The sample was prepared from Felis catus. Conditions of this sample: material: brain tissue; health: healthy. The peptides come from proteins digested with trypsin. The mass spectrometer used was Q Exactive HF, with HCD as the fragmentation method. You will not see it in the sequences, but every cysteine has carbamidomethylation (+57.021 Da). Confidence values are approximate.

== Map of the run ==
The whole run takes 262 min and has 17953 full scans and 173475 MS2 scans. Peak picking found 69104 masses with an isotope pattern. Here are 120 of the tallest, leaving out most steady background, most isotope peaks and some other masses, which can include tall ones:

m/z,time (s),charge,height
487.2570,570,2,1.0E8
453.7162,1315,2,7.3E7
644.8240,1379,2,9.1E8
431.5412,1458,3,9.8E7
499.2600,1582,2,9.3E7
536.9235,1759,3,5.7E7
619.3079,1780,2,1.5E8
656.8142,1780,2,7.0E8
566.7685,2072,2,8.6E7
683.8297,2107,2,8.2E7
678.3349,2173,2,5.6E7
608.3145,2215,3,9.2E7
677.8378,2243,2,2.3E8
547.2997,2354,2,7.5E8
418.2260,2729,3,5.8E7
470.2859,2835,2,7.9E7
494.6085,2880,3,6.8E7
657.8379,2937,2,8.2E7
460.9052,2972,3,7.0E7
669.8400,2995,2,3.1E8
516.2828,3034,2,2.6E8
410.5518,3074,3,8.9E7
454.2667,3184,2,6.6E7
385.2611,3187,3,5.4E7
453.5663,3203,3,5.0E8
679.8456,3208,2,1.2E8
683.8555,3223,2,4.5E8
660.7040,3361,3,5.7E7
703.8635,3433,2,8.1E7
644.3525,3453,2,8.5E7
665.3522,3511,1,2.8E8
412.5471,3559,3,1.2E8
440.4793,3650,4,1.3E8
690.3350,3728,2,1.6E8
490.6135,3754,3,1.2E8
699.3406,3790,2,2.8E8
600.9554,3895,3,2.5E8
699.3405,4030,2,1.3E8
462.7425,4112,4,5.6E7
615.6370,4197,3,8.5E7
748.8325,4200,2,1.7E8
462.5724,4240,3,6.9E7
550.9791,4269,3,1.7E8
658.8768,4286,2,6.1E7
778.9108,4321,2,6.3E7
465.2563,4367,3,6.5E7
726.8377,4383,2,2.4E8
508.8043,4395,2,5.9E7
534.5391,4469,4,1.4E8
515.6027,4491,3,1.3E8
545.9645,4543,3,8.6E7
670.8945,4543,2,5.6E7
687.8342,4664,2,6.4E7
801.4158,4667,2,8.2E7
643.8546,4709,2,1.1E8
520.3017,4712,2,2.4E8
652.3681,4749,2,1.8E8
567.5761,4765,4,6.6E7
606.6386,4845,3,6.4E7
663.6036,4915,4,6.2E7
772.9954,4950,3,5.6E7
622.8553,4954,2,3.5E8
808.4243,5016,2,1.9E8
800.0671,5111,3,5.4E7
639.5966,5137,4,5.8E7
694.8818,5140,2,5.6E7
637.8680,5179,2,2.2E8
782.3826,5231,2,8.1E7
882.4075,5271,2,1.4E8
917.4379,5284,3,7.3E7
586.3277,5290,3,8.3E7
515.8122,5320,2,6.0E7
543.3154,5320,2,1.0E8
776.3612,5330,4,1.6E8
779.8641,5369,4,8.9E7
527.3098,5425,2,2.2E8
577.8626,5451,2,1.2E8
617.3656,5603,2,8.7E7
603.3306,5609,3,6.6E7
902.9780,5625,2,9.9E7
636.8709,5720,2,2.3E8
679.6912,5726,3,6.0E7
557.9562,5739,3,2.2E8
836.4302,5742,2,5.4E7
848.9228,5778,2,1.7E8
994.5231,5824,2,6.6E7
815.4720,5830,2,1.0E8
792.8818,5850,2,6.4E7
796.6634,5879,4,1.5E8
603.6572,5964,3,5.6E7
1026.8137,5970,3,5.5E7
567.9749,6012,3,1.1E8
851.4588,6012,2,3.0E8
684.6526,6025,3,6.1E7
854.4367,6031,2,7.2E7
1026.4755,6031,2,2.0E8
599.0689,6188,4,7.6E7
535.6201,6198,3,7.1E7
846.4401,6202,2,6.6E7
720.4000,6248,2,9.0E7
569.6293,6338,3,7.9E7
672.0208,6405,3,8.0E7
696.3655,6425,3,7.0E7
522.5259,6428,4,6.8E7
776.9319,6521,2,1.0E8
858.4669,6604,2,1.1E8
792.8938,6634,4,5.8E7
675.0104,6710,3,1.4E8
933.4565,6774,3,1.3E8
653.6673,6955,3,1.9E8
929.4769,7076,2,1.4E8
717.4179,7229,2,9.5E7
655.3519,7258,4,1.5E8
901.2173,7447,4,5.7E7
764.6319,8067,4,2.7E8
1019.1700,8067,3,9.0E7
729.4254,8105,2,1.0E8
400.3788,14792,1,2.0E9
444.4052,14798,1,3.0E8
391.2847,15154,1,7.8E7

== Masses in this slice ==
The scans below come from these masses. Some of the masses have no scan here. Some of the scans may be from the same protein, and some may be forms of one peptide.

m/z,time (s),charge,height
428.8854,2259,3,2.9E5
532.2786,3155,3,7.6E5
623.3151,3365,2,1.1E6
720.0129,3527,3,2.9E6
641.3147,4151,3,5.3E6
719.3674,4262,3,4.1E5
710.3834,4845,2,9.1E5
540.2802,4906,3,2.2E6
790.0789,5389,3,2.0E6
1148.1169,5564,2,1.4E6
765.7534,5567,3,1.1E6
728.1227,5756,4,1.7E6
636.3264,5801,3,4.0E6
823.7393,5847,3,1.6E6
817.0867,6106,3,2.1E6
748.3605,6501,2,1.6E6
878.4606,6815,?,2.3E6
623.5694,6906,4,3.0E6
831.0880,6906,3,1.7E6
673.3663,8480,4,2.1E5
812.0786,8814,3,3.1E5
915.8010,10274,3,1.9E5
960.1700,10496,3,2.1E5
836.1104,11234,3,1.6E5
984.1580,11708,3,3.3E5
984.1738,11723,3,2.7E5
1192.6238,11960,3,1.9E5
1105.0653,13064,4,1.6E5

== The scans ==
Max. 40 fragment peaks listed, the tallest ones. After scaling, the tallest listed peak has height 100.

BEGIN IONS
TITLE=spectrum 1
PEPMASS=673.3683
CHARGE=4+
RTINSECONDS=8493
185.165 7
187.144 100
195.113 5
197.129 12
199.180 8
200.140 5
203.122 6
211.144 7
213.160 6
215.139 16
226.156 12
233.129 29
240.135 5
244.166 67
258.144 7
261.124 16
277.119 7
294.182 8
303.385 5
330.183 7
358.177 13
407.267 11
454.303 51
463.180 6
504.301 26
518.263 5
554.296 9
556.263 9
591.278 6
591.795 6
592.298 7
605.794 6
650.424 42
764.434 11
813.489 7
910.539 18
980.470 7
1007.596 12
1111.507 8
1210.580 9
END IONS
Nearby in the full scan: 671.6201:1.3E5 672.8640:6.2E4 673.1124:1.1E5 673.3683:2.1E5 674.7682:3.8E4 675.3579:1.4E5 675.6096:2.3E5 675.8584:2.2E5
Suggested sequence: TIPYSDKLFEMVLGSPPYPVPLPK at M+2 (0.90)
Fragment assignments: 244.166 is y2, 454.303 is y4, 650.424 is y6, 813.489 is y7, 910.539 is y8, 1007.596 is y9, 504.301 is y9^2, 215.139 is b2, 226.156 is y2-H2O, 197.129 is b2-H2O, 294.182 is b3-H2O, 187.144 is a2, 185.165 is internal VL-CO, 195.113 is internal PP, 211.144 is internal IP, 213.160 is internal VL, 233.129 is internal PY-CO, 240.135 is internal LGS-H2O, 258.144 is internal LGS, 261.124 is internal PY, 277.119 is internal FE, 358.177 is internal PPY, 407.267 is internal PVPL, 463.180 is internal PYSD, 554.296 is internal PPYPV, 591.278 is internal PYSDK

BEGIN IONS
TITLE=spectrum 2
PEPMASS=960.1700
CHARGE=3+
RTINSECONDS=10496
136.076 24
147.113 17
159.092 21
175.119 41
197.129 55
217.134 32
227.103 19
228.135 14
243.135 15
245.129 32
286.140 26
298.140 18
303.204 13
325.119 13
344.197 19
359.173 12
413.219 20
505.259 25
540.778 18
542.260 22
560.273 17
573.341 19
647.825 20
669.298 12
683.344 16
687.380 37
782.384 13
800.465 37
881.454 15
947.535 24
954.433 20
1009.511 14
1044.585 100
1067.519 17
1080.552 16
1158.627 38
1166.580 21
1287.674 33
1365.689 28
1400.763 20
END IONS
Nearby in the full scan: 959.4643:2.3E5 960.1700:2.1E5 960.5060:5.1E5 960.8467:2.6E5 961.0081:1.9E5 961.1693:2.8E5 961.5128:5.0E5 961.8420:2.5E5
Suggested sequence: LGDPAEYAHLVQAIIENPFINGEVIR (0.99)
Fragment assignments: 175.119 is y1, 573.341 is y5, 687.380 is y6, 344.197 is y6^2, 800.465 is y7, 947.535 is y8, 1044.585 is y9, 1158.627 is y10, 1287.674 is y11, 1400.763 is y12, 286.140 is b3, 954.433 is b9, 1067.519 is b10, 1166.580 is b11, 647.825 is b12^2, 1365.689 is b13, 683.344 is b13^2, 217.134 is internal PF-CO, 228.135 is internal VQ, 243.135 is internal IE, 245.129 is internal PF, 298.140 is internal PAE, 359.173 is internal NPF, 669.298 is internal PAEYAH, 136.076 is imm. Y

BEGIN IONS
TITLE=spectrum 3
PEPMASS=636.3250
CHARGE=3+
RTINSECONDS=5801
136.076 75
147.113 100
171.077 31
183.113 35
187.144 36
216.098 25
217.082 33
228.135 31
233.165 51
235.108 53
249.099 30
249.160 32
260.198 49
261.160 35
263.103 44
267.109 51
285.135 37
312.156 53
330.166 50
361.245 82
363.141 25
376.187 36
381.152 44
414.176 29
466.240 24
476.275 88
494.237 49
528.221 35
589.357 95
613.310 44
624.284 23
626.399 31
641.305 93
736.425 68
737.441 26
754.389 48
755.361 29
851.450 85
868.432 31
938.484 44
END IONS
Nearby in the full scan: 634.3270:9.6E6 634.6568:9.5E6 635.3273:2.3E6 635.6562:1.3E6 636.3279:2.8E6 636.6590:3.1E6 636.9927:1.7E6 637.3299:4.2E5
Suggested sequence: LNEHFLNTSDFLDTIK (0.99)
Fragment assignments: 147.113 is y1, 260.198 is y2, 361.245 is y3, 476.275 is y4, 589.357 is y5, 736.425 is y6, 851.450 is y7, 938.484 is y8, 228.135 is b2, 494.237 is b4, 641.305 is b5, 754.389 is b6, 868.432 is b7, 624.284 is b5-NH3, 466.240 is a4, 613.310 is a5, 216.098 is internal NT, 217.082 is internal DT, 233.165 is internal FL-CO, 235.108 is internal DF-CO, 249.099 is internal EH-H2O, 261.160 is internal FL, 263.103 is internal DF, 267.109 is internal EH, 285.135 is internal HF, 312.156 is internal LDT-H2O, 330.166 is internal LDT, 363.141 is internal NEH-H2O, 376.187 is internal DFL, 381.152 is internal NEH, 414.176 is internal EHF, 528.221 is internal NEHF

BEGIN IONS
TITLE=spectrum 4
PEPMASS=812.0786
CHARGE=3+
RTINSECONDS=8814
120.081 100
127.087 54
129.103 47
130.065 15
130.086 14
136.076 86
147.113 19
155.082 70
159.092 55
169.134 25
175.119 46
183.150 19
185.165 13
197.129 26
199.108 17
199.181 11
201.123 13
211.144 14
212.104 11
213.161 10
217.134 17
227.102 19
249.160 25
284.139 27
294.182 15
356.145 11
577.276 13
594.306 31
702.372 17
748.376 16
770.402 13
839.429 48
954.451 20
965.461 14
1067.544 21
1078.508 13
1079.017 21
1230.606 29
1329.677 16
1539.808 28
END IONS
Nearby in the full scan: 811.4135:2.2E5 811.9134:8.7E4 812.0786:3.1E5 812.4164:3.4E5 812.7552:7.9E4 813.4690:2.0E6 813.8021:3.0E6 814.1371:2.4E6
Suggested sequence: GPFPPVWNPIVYLDHNNLWR (0.90)
Fragment assignments: 175.119 is y1, 702.372 is y5, 839.429 is y6, 954.451 is y7, 1067.544 is y8, 1230.606 is y9, 1329.677 is y10, 1539.808 is y12, 770.402 is y12^2, 155.082 is b2, 284.139 is b3-H2O, 127.087 is a2, 169.134 is internal PV-CO, 183.150 is internal PI-CO, 185.165 is internal IV-CO, 197.129 is internal PV, 211.144 is internal PI, 212.104 is internal NP, 213.161 is internal IV, 294.182 is internal PPV, 594.306 is internal PPVWN, 120.081 is imm. F, 136.076 is imm. Y, 159.092 is imm. W

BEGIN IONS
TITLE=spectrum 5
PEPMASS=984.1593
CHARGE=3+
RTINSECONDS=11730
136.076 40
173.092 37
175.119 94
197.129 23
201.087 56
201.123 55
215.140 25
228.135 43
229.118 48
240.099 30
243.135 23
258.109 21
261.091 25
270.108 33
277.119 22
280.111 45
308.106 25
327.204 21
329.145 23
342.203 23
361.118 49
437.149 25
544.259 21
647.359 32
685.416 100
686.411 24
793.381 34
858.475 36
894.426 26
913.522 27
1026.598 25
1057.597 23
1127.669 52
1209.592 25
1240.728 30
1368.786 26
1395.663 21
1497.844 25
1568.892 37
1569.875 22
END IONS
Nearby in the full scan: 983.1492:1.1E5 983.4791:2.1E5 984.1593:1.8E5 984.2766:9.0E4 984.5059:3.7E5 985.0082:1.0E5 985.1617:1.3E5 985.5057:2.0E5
Suggested sequence: AECFETLSAMELAEQITLLDHIIFR (0.90)
Fragment assignments: 175.119 is y1, 685.416 is y5, 913.522 is y7, 1026.598 is y8, 1127.669 is y9, 1240.728 is y10, 1368.786 is y11, 1497.844 is y12, 1568.892 is y13, 201.087 is b2, 361.118 is b3, 173.092 is a2, 197.129 is internal TL-H2O, 201.123 is internal LS, 215.140 is internal TL, 229.118 is internal LD, 240.099 is internal EQ-H2O, 243.135 is internal EL, 258.109 is internal EQ, 261.091 is internal ME, 277.119 is internal FE, 280.111 is internal CF-CO, 308.106 is internal CF, 329.145 is internal AEQ, 342.203 is internal LLD, 437.149 is internal ECF

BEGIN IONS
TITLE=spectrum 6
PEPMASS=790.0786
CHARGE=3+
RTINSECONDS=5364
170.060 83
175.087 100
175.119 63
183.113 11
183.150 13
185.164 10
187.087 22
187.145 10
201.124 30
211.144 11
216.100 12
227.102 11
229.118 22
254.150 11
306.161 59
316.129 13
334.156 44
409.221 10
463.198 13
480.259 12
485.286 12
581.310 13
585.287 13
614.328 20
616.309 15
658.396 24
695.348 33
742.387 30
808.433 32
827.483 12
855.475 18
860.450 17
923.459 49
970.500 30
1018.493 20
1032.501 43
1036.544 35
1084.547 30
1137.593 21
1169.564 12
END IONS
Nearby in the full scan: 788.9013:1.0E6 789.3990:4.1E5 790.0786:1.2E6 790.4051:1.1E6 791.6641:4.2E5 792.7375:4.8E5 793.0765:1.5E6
Suggested sequence: RLSQEQIDNFTLDINTAYAR (0.99)
Fragment assignments: 175.119 is y1, 409.221 is y3, 480.259 is y4, 581.310 is y5, 695.348 is y6, 808.433 is y7, 923.459 is y8, 1036.544 is y9, 1137.593 is y10, 485.286 is b4, 614.328 is b5, 742.387 is b6, 855.475 is b7, 970.500 is b8, 1084.547 is b9, 616.309 is b10^2, 183.113 is internal LS-H2O, 201.124 is internal LS, 216.100 is internal SQ, 229.118 is internal ID

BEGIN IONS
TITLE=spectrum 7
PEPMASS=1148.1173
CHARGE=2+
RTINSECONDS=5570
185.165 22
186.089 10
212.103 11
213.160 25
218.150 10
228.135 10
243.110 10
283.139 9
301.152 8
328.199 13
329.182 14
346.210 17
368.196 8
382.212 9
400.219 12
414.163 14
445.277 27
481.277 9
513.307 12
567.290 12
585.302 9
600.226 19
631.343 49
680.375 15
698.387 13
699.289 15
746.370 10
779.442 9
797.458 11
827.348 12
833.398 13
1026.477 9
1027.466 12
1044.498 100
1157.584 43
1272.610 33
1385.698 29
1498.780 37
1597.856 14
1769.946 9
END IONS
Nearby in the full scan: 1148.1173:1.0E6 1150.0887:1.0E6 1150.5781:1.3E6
Suggested sequence: LVGQGATAVLLDLPNSDGEVQAK (0.99)
Fragment assignments: 218.150 is y2, 346.210 is y3, 445.277 is y4, 631.343 is y6, 746.370 is y7, 833.398 is y8, 1044.498 is y10, 1157.584 is y11, 1272.610 is y12, 1385.698 is y13, 1498.780 is y14, 1597.856 is y15, 1769.946 is y17, 213.160 is b2, 698.387 is b8, 797.458 is b9, 328.199 is y3-H2O, 329.182 is y3-NH3, 1027.466 is y10-NH3, 680.375 is b8-H2O, 779.442 is b9-H2O, 185.165 is a2, 186.089 is internal GQ, 212.103 is internal PN, 228.135 is internal VQ, 243.110 is internal GQG, 301.152 is internal GATA, 414.163 is internal PNSD, 600.226 is internal PNSDGE

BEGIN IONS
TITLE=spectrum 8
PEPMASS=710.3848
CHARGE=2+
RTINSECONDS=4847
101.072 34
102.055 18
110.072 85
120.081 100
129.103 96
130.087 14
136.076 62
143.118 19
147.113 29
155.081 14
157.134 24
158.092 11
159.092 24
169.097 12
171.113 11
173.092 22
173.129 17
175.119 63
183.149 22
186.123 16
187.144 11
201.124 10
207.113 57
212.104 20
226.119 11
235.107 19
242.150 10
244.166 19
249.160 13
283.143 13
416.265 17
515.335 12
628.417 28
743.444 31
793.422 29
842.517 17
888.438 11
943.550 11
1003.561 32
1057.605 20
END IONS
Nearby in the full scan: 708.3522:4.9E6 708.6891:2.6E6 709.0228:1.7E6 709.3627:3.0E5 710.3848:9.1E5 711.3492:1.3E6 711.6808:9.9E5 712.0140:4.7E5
Suggested sequence: SFQNTVDLVIQR (0.99)
Fragment assignments: 175.119 is y1, 416.265 is y3, 515.335 is y4, 628.417 is y5, 743.444 is y6, 842.517 is y7, 943.550 is y8, 1057.605 is y9, 235.107 is b2, 158.092 is y1-NH3, 207.113 is a2, 101.072 is imm. Q, 120.081 is imm. F

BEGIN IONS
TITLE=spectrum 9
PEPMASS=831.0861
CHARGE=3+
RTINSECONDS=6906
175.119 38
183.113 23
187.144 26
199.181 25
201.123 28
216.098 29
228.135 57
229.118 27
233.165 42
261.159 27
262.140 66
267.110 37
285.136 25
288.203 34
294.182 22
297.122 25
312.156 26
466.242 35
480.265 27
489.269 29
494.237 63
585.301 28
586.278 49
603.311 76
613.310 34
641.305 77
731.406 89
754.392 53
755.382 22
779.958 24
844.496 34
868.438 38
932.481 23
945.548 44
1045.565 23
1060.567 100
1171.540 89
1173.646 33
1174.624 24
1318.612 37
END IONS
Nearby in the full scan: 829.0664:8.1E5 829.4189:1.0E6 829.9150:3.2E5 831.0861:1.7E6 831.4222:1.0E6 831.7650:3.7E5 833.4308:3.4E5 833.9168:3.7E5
Against scan 3, the neutral mass is about 584.28 Da heavier. Shared peaks include scan 3's b2, b4, b5, b6 and b7. Moved by the same mass: scan 3's y1 to 731.406 (y6 here), y2 to 844.496 (y7 here), y3 to 945.548 (y8 here), y4 to 1060.567 (y9 here), y5 to 1173.646 (y10 here).
Suggested sequence: LNEHFLNTSDFLDTIKNNLDK (0.99)
Fragment assignments: 262.140 is y2, 489.269 is y4, 603.311 is y5, 731.406 is y6, 844.496 is y7, 945.548 is y8, 1060.567 is y9, 1173.646 is y10, 755.382 is y19^3, 228.135 is b2, 494.237 is b4, 641.305 is b5, 754.392 is b6, 868.438 is b7, 1171.540 is b10, 586.278 is b10^2, 1318.612 is b11, 585.301 is y5-H2O, 466.242 is a4, 613.310 is a5, 201.123 is internal LD-CO, 216.098 is internal NT, 229.118 is internal LD, 233.165 is internal FL-CO, 261.159 is internal FL, 267.110 is internal EH, 285.136 is internal HF

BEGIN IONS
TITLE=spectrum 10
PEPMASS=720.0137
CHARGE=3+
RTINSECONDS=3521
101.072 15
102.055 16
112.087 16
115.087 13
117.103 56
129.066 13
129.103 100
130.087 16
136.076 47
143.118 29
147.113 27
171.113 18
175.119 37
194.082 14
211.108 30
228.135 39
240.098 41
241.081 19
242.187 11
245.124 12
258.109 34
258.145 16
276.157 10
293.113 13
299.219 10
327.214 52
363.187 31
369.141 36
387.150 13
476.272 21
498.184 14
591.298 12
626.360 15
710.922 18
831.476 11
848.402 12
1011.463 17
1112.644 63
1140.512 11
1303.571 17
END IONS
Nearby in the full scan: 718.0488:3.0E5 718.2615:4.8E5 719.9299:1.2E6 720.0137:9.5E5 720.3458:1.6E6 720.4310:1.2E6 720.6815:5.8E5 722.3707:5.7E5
Suggested sequence: VQEQELKYEYEQDLSEK (0.99)
Fragment assignments: 147.113 is y1, 276.157 is y2, 363.187 is y3, 476.272 is y4, 591.298 is y5, 848.402 is y7, 1011.463 is y8, 1140.512 is y9, 1303.571 is y10, 228.135 is b2, 129.103 is y1-H2O, 130.087 is y1-NH3, 258.145 is y2-H2O, 211.108 is b2-NH3, 369.141 is internal EQE-H2O, 387.150 is internal EQE, 101.072 is imm. Q, 102.055 is imm. E, 136.076 is imm. Y

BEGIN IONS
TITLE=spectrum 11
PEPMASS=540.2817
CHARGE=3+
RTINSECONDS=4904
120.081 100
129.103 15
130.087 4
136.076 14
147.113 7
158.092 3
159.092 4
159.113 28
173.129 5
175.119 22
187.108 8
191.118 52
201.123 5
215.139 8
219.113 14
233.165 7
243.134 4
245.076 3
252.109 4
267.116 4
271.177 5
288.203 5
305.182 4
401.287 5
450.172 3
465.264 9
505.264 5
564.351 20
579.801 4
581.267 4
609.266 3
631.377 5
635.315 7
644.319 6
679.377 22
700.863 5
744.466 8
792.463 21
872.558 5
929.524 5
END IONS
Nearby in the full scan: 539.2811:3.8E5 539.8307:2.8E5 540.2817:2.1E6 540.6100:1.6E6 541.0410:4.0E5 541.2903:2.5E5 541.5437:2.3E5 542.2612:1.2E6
Suggested sequence: AFLEDNHLDYIIR (0.99)
Fragment assignments: 175.119 is y1, 288.203 is y2, 401.287 is y3, 564.351 is y4, 679.377 is y5, 792.463 is y6, 929.524 is y7, 465.264 is y7^2, 579.801 is y9^2, 644.319 is y10^2, 700.863 is y11^2, 219.113 is b2, 158.092 is y1-NH3, 271.177 is y2-NH3, 635.315 is y10-H2O^2, 191.118 is a2, 215.139 is internal LE-CO, 243.134 is internal LE, 245.076 is internal ED, 252.109 is internal NH, 505.264 is internal LDYI, 120.081 is imm. F, 136.076 is imm. Y

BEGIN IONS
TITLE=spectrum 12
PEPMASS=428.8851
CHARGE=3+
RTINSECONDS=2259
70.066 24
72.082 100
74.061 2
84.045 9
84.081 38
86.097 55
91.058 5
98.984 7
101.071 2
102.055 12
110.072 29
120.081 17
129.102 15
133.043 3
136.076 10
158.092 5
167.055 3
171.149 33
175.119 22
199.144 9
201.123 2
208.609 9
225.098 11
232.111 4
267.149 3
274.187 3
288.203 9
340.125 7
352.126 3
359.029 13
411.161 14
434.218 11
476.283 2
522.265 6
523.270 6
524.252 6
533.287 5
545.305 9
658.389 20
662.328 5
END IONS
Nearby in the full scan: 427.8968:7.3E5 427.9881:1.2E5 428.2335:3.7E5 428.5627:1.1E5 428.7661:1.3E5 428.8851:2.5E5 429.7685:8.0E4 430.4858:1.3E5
Suggested sequence: SHDALVEVCVR (0.99)
Fragment assignments: 175.119 is y1, 274.187 is y2, 434.218 is y3, 533.287 is y4, 267.149 is y4^2, 662.328 is y5, 225.098 is b2, 340.125 is b3, 411.161 is b4, 524.252 is b5, 158.092 is y1-NH3, 522.265 is y9-NH3^2, 72.082 is imm. V, 84.045 is imm. E-H2O, 86.097 is imm. L/I, 102.055 is imm. E, 110.072 is imm. H, 133.043 is imm. C(cam)

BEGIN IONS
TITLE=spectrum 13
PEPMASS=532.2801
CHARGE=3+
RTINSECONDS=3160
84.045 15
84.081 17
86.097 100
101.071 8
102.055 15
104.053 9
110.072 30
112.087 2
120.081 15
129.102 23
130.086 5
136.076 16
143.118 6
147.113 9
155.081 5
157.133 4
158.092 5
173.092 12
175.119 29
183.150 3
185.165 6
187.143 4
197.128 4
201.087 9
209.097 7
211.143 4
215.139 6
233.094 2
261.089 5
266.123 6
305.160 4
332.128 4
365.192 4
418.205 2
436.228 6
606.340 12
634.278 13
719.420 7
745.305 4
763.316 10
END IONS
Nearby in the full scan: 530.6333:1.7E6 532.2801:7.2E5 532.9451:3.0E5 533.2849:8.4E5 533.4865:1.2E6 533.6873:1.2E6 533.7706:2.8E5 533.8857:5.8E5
Suggested sequence: HQVALGLIESEQDR (0.99)
Fragment assignments: 175.119 is y1, 418.205 is y3, 634.278 is y5, 763.316 is y6, 266.123 is b2, 365.192 is b3, 436.228 is b4, 606.340 is b6, 719.420 is b7, 158.092 is y1-NH3, 745.305 is y6-H2O, 84.045 is imm. E-H2O, 86.097 is imm. L/I, 101.071 is imm. Q, 102.055 is imm. E, 110.072 is imm. H, 112.087 is imm. R-NH3

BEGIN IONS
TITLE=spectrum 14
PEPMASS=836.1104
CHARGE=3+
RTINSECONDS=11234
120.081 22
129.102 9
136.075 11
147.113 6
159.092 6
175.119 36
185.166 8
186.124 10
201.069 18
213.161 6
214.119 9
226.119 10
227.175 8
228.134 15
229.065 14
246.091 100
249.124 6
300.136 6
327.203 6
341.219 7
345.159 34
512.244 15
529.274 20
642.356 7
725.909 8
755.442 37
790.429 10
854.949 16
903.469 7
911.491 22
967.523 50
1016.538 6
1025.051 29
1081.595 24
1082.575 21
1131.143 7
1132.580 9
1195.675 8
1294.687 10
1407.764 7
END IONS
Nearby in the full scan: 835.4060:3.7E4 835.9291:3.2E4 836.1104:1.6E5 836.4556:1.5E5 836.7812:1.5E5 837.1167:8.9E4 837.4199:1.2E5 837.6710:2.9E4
Suggested sequence: MNVLNLLEEVLRDPDLLPQER (0.99)
Fragment assignments: 175.119 is y1, 529.274 is y4, 642.356 is y5, 755.442 is y6, 967.523 is y8, 725.909 is y12^2, 790.429 is y13^2, 854.949 is y14^2, 911.491 is y15^2, 1025.051 is y17^2, 1081.595 is y18^2, 246.091 is b2, 345.159 is b3, 512.244 is y4-NH3, 1016.538 is y17-NH3^2, 229.065 is b2-NH3, 1407.764 is b12-NH3, 185.166 is internal VL-CO, 186.124 is internal NV-CO, 213.161 is internal VL, 214.119 is internal NV, 226.119 is internal PQ, 227.175 is internal LL, 228.134 is internal LN, 327.203 is internal NVL, 341.219 is internal LNL

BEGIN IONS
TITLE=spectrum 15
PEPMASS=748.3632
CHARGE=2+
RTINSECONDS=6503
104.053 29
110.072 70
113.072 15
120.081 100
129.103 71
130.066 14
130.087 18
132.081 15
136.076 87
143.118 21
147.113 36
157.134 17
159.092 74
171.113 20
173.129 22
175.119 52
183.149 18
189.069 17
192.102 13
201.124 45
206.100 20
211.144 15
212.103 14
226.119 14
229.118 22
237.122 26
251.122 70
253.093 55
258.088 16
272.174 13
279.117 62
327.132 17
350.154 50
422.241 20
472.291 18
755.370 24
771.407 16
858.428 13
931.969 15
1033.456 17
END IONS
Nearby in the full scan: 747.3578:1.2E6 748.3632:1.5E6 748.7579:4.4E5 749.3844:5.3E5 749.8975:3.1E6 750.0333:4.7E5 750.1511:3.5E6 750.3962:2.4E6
Suggested sequence: MFAIYDGFEGFAK (0.99)
Fragment assignments: 147.113 is y1, 422.241 is y4, 755.370 is y7, 1033.456 is y9, 279.117 is b2, 350.154 is b3, 129.103 is y1-H2O, 130.087 is y1-NH3, 201.124 is y2-NH3, 251.122 is a2, 104.053 is imm. M, 120.081 is imm. F, 136.076 is imm. Y

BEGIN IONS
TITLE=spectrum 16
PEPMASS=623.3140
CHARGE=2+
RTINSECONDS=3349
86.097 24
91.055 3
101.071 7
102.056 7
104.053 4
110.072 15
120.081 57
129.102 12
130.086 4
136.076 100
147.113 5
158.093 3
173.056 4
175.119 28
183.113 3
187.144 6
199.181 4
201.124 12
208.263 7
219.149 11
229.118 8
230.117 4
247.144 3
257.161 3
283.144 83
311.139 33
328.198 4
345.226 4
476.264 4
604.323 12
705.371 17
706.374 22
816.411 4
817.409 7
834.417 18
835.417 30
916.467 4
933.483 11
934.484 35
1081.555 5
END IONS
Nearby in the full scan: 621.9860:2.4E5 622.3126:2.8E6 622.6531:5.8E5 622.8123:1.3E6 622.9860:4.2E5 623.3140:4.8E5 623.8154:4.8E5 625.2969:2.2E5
Suggested sequence: TVEVADEEVVR (0.90)
Fragment assignments: 175.119 is y1, 817.409 is y7, 916.467 is y8, 201.124 is b2, 158.093 is y1-NH3, 257.161 is y2-NH3, 183.113 is b2-H2O, 102.056 is imm. E
Probably co-isolated: YFVETGAMAVR, 2+, precursor 622.31. Ions: 311.139 is b2, 345.226 is y3, 476.264 is y4, 604.323 is y6, 705.371 is y7, 834.417 is y8, 933.483 is y9

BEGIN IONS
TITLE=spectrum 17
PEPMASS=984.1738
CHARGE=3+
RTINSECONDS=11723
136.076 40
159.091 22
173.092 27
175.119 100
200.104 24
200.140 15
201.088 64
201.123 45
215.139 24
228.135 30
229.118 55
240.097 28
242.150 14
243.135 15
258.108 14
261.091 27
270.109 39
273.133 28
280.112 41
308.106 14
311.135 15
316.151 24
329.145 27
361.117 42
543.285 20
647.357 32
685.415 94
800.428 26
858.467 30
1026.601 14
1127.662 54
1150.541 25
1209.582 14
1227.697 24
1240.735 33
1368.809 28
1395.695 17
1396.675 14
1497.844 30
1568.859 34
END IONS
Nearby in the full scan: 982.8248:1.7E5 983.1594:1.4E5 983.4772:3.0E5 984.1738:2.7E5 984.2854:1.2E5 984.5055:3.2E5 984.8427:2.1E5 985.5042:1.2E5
The same precursor as scan 5 and at about the same time. Recurring here: scan 5's y1, y5, y8, y9, y10, y11, y12 and y13.
Suggested sequence: AECFETLSAMELAEQITLLDHIIFR (0.90)
Fragment assignments: 175.119 is y1, 685.415 is y5, 800.428 is y6, 1026.601 is y8, 1127.662 is y9, 1240.735 is y10, 1368.809 is y11, 1497.844 is y12, 1568.859 is y13, 201.088 is b2, 361.117 is b3, 173.092 is a2, 201.123 is internal LS, 215.139 is internal TL, 229.118 is internal LD, 240.097 is internal EQ-H2O, 242.150 is internal QI, 243.135 is internal EL, 258.108 is internal EQ, 261.091 is internal ME, 280.112 is internal CF-CO, 308.106 is internal CF, 311.135 is internal AEQ-H2O, 329.145 is internal AEQ

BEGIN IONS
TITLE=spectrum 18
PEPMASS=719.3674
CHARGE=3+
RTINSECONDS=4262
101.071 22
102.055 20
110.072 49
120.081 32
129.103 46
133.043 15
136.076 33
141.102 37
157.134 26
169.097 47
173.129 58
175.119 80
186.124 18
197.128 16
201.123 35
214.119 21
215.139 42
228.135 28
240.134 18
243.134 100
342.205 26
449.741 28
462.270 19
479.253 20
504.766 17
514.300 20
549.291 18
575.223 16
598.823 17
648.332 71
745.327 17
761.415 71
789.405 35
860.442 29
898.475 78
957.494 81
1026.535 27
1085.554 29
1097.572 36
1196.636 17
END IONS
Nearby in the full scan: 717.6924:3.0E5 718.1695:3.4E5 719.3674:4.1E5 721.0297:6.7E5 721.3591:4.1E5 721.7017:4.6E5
Suggested sequence: SNCNVAVINVGAPAAGMNAAVR (0.90)
Fragment assignments: 175.119 is y1, 789.405 is y8, 860.442 is y9, 957.494 is y10, 479.253 is y10^2, 1085.554 is y12, 575.223 is b5, 745.327 is b7, 228.135 is internal VGA, 240.134 is internal APA, 133.043 is imm. C(cam)

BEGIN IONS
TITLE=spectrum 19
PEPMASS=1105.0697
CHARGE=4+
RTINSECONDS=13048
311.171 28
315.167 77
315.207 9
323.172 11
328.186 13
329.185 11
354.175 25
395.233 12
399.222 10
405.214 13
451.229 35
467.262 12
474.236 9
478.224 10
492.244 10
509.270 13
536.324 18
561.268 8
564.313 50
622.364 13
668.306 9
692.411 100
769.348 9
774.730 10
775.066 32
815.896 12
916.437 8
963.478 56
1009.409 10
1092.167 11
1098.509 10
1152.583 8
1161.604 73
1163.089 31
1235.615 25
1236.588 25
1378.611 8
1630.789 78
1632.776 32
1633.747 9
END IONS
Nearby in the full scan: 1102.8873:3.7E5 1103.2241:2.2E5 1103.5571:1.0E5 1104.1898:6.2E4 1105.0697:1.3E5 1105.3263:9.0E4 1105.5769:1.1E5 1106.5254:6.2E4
Suggested sequence: NSLYQYFLSYLQSLLLFPPQQLKPPAELCPEDINTFK at M+2 (0.70); alternatively NSLYQYFLSYLQ[+0.9840]SLLLFPPQQLKPPAELCPEDINTFK at M+1 (0.15); alternatively another sequence or form (0.15)
The extra dalton could be deamidation or an isotope peak.
Fragment assignments for the leading candidate: 395.233 is y3, 509.270 is y4, 622.364 is y5, 963.478 is y8, 1236.588 is y10, 1630.789 is y14, 815.896 is y14^2, 1161.604 is y20^2, 774.730 is y20^3, 315.167 is b3, 478.224 is b4, 769.348 is b6, 916.437 is b7, 492.244 is y4-NH3, 1152.583 is y20-H2O^2, 1098.509 is b9-H2O, 311.171 is internal LQS-H2O, 323.172 is internal PPQ, 329.185 is internal LQS, 405.214 is internal LYQ, 451.229 is internal PPQQ, 467.262 is internal PQQL, 564.313 is internal PPQQL, 668.306 is internal PPAELC, 692.411 is internal PPQQLK, 775.066 is y20^3 isotope

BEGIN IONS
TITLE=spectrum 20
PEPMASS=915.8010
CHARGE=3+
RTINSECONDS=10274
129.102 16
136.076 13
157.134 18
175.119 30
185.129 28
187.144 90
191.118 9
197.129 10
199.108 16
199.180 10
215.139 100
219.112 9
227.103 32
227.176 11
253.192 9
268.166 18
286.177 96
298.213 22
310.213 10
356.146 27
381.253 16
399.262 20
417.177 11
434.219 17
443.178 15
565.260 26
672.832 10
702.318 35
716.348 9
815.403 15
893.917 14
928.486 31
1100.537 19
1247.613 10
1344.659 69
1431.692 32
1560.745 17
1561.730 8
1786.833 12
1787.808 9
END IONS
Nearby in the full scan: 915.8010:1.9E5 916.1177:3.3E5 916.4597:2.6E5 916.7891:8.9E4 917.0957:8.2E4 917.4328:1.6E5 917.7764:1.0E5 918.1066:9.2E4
Suggested sequence: TLALLAFDNPEESPFGDLLHMMQR (0.99)
Fragment assignments: 175.119 is y1, 434.219 is y3, 565.260 is y4, 702.318 is y5, 815.403 is y6, 928.486 is y7, 1100.537 is y9, 1247.613 is y10, 1344.659 is y11, 672.832 is y11^2, 1431.692 is y12, 716.348 is y12^2, 1560.745 is y13, 1786.833 is y15, 893.917 is y15^2, 215.139 is b2, 286.177 is b3, 399.262 is b4, 197.129 is b2-H2O, 268.166 is b3-H2O, 381.253 is b4-H2O, 187.144 is a2, 157.134 is internal LA-CO, 185.129 is internal LA, 191.118 is internal AF-CO, 199.108 is internal PE-CO, 199.180 is internal LL-CO, 219.112 is internal AF, 227.103 is internal PE, 227.176 is internal LL, 298.213 is internal LAL, 356.146 is internal PEE, 417.177 is internal PFGD, 443.178 is internal PEES

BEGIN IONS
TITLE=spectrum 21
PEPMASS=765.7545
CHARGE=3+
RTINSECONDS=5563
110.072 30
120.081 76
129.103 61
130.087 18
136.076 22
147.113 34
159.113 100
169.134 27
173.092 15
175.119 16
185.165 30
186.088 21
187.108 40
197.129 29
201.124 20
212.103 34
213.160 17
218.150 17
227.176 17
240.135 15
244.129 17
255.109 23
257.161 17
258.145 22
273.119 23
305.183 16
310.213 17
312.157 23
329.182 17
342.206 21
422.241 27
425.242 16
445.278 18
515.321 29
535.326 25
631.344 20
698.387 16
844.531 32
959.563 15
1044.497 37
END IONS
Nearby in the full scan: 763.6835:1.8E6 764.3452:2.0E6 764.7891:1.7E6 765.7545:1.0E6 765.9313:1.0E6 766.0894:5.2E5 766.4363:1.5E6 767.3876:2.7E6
The same neutral mass as scan 7, in a different charge state and at about the same time. Shared peaks include that scan's b2, b8, y2, y4, y6 and y10.
Suggested sequence: LVGQGATAVLLDLPNSDGEVQAK (0.90)
Fragment assignments: 147.113 is y1, 218.150 is y2, 445.278 is y4, 631.344 is y6, 1044.497 is y10, 213.160 is b2, 698.387 is b8, 129.103 is y1-H2O, 130.087 is y1-NH3, 201.124 is y2-NH3, 329.182 is y3-NH3, 185.165 is a2, 342.206 is internal LLD
Probably co-isolated: SVGNTIDPVILFQK, 2+, precursor 765.93. Ions: 187.108 is b2, 244.129 is b3, 422.241 is y3, 535.326 is y4, 844.531 is y7, 959.563 is y8

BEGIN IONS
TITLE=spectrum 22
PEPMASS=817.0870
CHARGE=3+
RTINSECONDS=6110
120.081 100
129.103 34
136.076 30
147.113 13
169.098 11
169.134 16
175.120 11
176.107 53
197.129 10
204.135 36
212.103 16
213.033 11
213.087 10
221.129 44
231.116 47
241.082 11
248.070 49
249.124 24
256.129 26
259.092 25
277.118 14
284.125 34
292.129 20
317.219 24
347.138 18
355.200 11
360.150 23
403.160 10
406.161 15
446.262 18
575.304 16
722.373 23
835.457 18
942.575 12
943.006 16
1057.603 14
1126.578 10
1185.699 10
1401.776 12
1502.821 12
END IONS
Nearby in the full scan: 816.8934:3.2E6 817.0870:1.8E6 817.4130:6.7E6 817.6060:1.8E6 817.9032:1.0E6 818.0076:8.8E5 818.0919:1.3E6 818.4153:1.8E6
Suggested sequence: SCVFAPADVTSEKDVQAALTLAR (0.90)
Fragment assignments: 175.120 is y1, 942.575 is y9, 1057.603 is y10, 1185.699 is y11, 1401.776 is y13, 1502.821 is y14, 943.006 is y18^2, 248.070 is b2, 347.138 is b3, 284.125 is internal PAD, 120.081 is imm. F
Probably co-isolated: FTEEYQLFEELGK, 2+, precursor 816.89. Ions: 147.113 is y1, 204.135 is y2, 249.124 is b2, 317.219 is y3, 446.262 is y4, 575.304 is y5, 722.373 is y6, 835.457 is y7, 1126.578 is y9

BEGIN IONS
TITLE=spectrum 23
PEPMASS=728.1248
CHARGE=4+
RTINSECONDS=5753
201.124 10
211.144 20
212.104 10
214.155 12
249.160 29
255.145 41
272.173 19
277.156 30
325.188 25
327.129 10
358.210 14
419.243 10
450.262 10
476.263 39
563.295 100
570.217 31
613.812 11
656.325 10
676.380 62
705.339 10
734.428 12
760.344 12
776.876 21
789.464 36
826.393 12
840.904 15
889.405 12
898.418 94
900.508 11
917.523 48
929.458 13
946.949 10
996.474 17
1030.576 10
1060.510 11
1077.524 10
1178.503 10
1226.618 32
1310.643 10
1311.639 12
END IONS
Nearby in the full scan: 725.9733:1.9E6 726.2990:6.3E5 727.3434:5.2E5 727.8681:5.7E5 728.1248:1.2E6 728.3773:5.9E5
Suggested sequence: LYVELHRGEEPGGDQDPVQLLSGFPR at M+1 (0.99)
Fragment assignments: 272.173 is y2, 419.243 is y3, 476.263 is y4, 563.295 is y5, 676.380 is y6, 789.464 is y7, 917.523 is y8, 277.156 is b2, 1226.618 is b10, 613.812 is b10^2, 776.876 is b14^2, 840.904 is b15^2, 898.418 is b16^2, 946.949 is b17^2, 996.474 is b18^2, 1060.510 is b19^2, 255.145 is y2-NH3, 450.262 is y8-H2O^2, 358.210 is b3-H2O, 889.405 is b16-H2O^2, 1310.643 is b24-NH3^2, 249.160 is a2, 201.124 is internal LS, 212.104 is internal PGG, 325.188 is internal PVQ, 327.129 is internal PGGD, 570.217 is internal PGGDQD

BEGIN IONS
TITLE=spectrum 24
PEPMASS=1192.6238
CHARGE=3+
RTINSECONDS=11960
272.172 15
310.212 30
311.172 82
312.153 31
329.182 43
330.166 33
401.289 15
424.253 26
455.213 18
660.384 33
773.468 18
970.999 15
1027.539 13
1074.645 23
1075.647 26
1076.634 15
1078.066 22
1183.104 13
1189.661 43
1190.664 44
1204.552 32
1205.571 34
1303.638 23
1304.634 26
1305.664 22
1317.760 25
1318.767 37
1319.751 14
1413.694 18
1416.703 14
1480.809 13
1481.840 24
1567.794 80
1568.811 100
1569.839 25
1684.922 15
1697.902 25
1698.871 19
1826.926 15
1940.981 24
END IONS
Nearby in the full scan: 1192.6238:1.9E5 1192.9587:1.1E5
Suggested sequence: IQSIPLVIGQFLEAVDQNTAIVGSTTGSNYYVR plus a sodium ion in place of a proton (+21.982 Da), site not determined (0.40); alternatively another sequence or form (0.60)
Fragment assignments: 1204.552 is y11, 1303.638 is y12, 1416.703 is y13, 1567.794 is y29^2, 329.182 is b3, 311.172 is b3-H2O, 312.153 is b3-NH3, 424.253 is b4-H2O, 310.212 is internal PLV, 1304.634 is y12 isotope

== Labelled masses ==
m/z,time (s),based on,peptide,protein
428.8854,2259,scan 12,SHDALVEVCVR,PLXNA1
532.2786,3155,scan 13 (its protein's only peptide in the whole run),HQVALGLIESEQDR,SCRN2 (rests on one peptide)
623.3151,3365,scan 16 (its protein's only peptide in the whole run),TVEVADEEVVR,MTDH (rests on one peptide)
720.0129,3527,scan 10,VQEQELKYEYEQDLSEK,IMMT
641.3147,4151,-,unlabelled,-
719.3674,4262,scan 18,SNCNVAVINVGAPAAGMNAAVR,PFKP
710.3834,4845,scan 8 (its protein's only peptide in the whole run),SFQNTVDLVIQR,SORBS3 (rests on one peptide)
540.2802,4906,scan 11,AFLEDNHLDYIIR,PPP5C
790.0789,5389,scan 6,RLSQEQIDNFTLDINTAYAR,IMMT
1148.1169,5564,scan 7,LVGQGATAVLLDLPNSDGEVQAK,HSD17B10
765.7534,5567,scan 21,LVGQGATAVLLDLPNSDGEVQAK,HSD17B10
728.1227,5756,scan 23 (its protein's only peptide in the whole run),LYVELHRGEEPGGDQDPVQLLSGFPR at M+1,UBXN1 (rests on one peptide)
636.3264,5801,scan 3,LNEHFLNTSDFLDTIK,IDH2
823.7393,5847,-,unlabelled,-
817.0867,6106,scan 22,SCVFAPADVTSEKDVQAALTLAR,HSD17B10
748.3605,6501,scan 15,MFAIYDGFEGFAK,PFKP
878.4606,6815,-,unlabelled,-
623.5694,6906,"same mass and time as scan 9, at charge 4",LNEHFLNTSDFLDTIKNNLDK,IDH2
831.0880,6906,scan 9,LNEHFLNTSDFLDTIKNNLDK,IDH2
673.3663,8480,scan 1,TIPYSDKLFEMVLGSPPYPVPLPK at M+2,IMMT
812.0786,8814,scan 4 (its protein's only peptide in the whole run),GPFPPVWNPIVYLDHNNLWR,MAOB (rests on one peptide)
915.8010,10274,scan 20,TLALLAFDNPEESPFGDLLHMMQR,GID8
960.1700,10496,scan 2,LGDPAEYAHLVQAIIENPFINGEVIR,HSD17B10
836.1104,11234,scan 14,MNVLNLLEEVLRDPDLLPQER,RASGRF2
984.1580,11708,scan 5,AECFETLSAMELAEQITLLDHIIFR,RASGRF2
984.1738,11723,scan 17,AECFETLSAMELAEQITLLDHIIFR,RASGRF2
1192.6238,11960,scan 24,"IQSIPLVIGQFLEAVDQNTAIVGSTTGSNYYVR and a sodium ion in place of a proton (+21.982 Da), position not fixed by the fragments (only a guess)","PSMC4, if the peptide is right"
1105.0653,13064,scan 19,NSLYQYFLSYLQSLLLFPPQQLKPPAELCPEDINTFK at M+2 (uncertain),IMMT

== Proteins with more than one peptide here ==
- Scans 1, 6, 10 and 19: 4 peptides of MICOS complex subunit MIC60 (IMMT, A0ABI7VZU1). These scans cover residues 78-101, 499-515, 525-544 and 652-688 of its 757 residues.
- Scans 2, 7, 21 and 22: 3 peptides of Ketoreductase domain-containing protein (HSD17B10, A0ABI7W894). These scans cover residues 30-52, 57-79 and 227-252 of its 261 residues.
- Scans 3 and 9: 2 peptides of Isocitrate dehydrogenase [NADP] (IDH2, A0ABI7YM89). These scans cover residues 427-447 of its 452 residues.
- Scans 5, 14 and 17: 2 peptides of Ras protein specific guanine nucleotide releasing factor 2 (RASGRF2, A0ABI7Z044). These scans cover residues 958-978 and 1012-1036 of its 1254 residues.
- Scans 15 and 18: 2 peptides of ATP-dependent 6-phosphofructokinase (PFKP, A0ABI7YTJ9). These scans cover residues 541-562 and 575-587 of its 973 residues.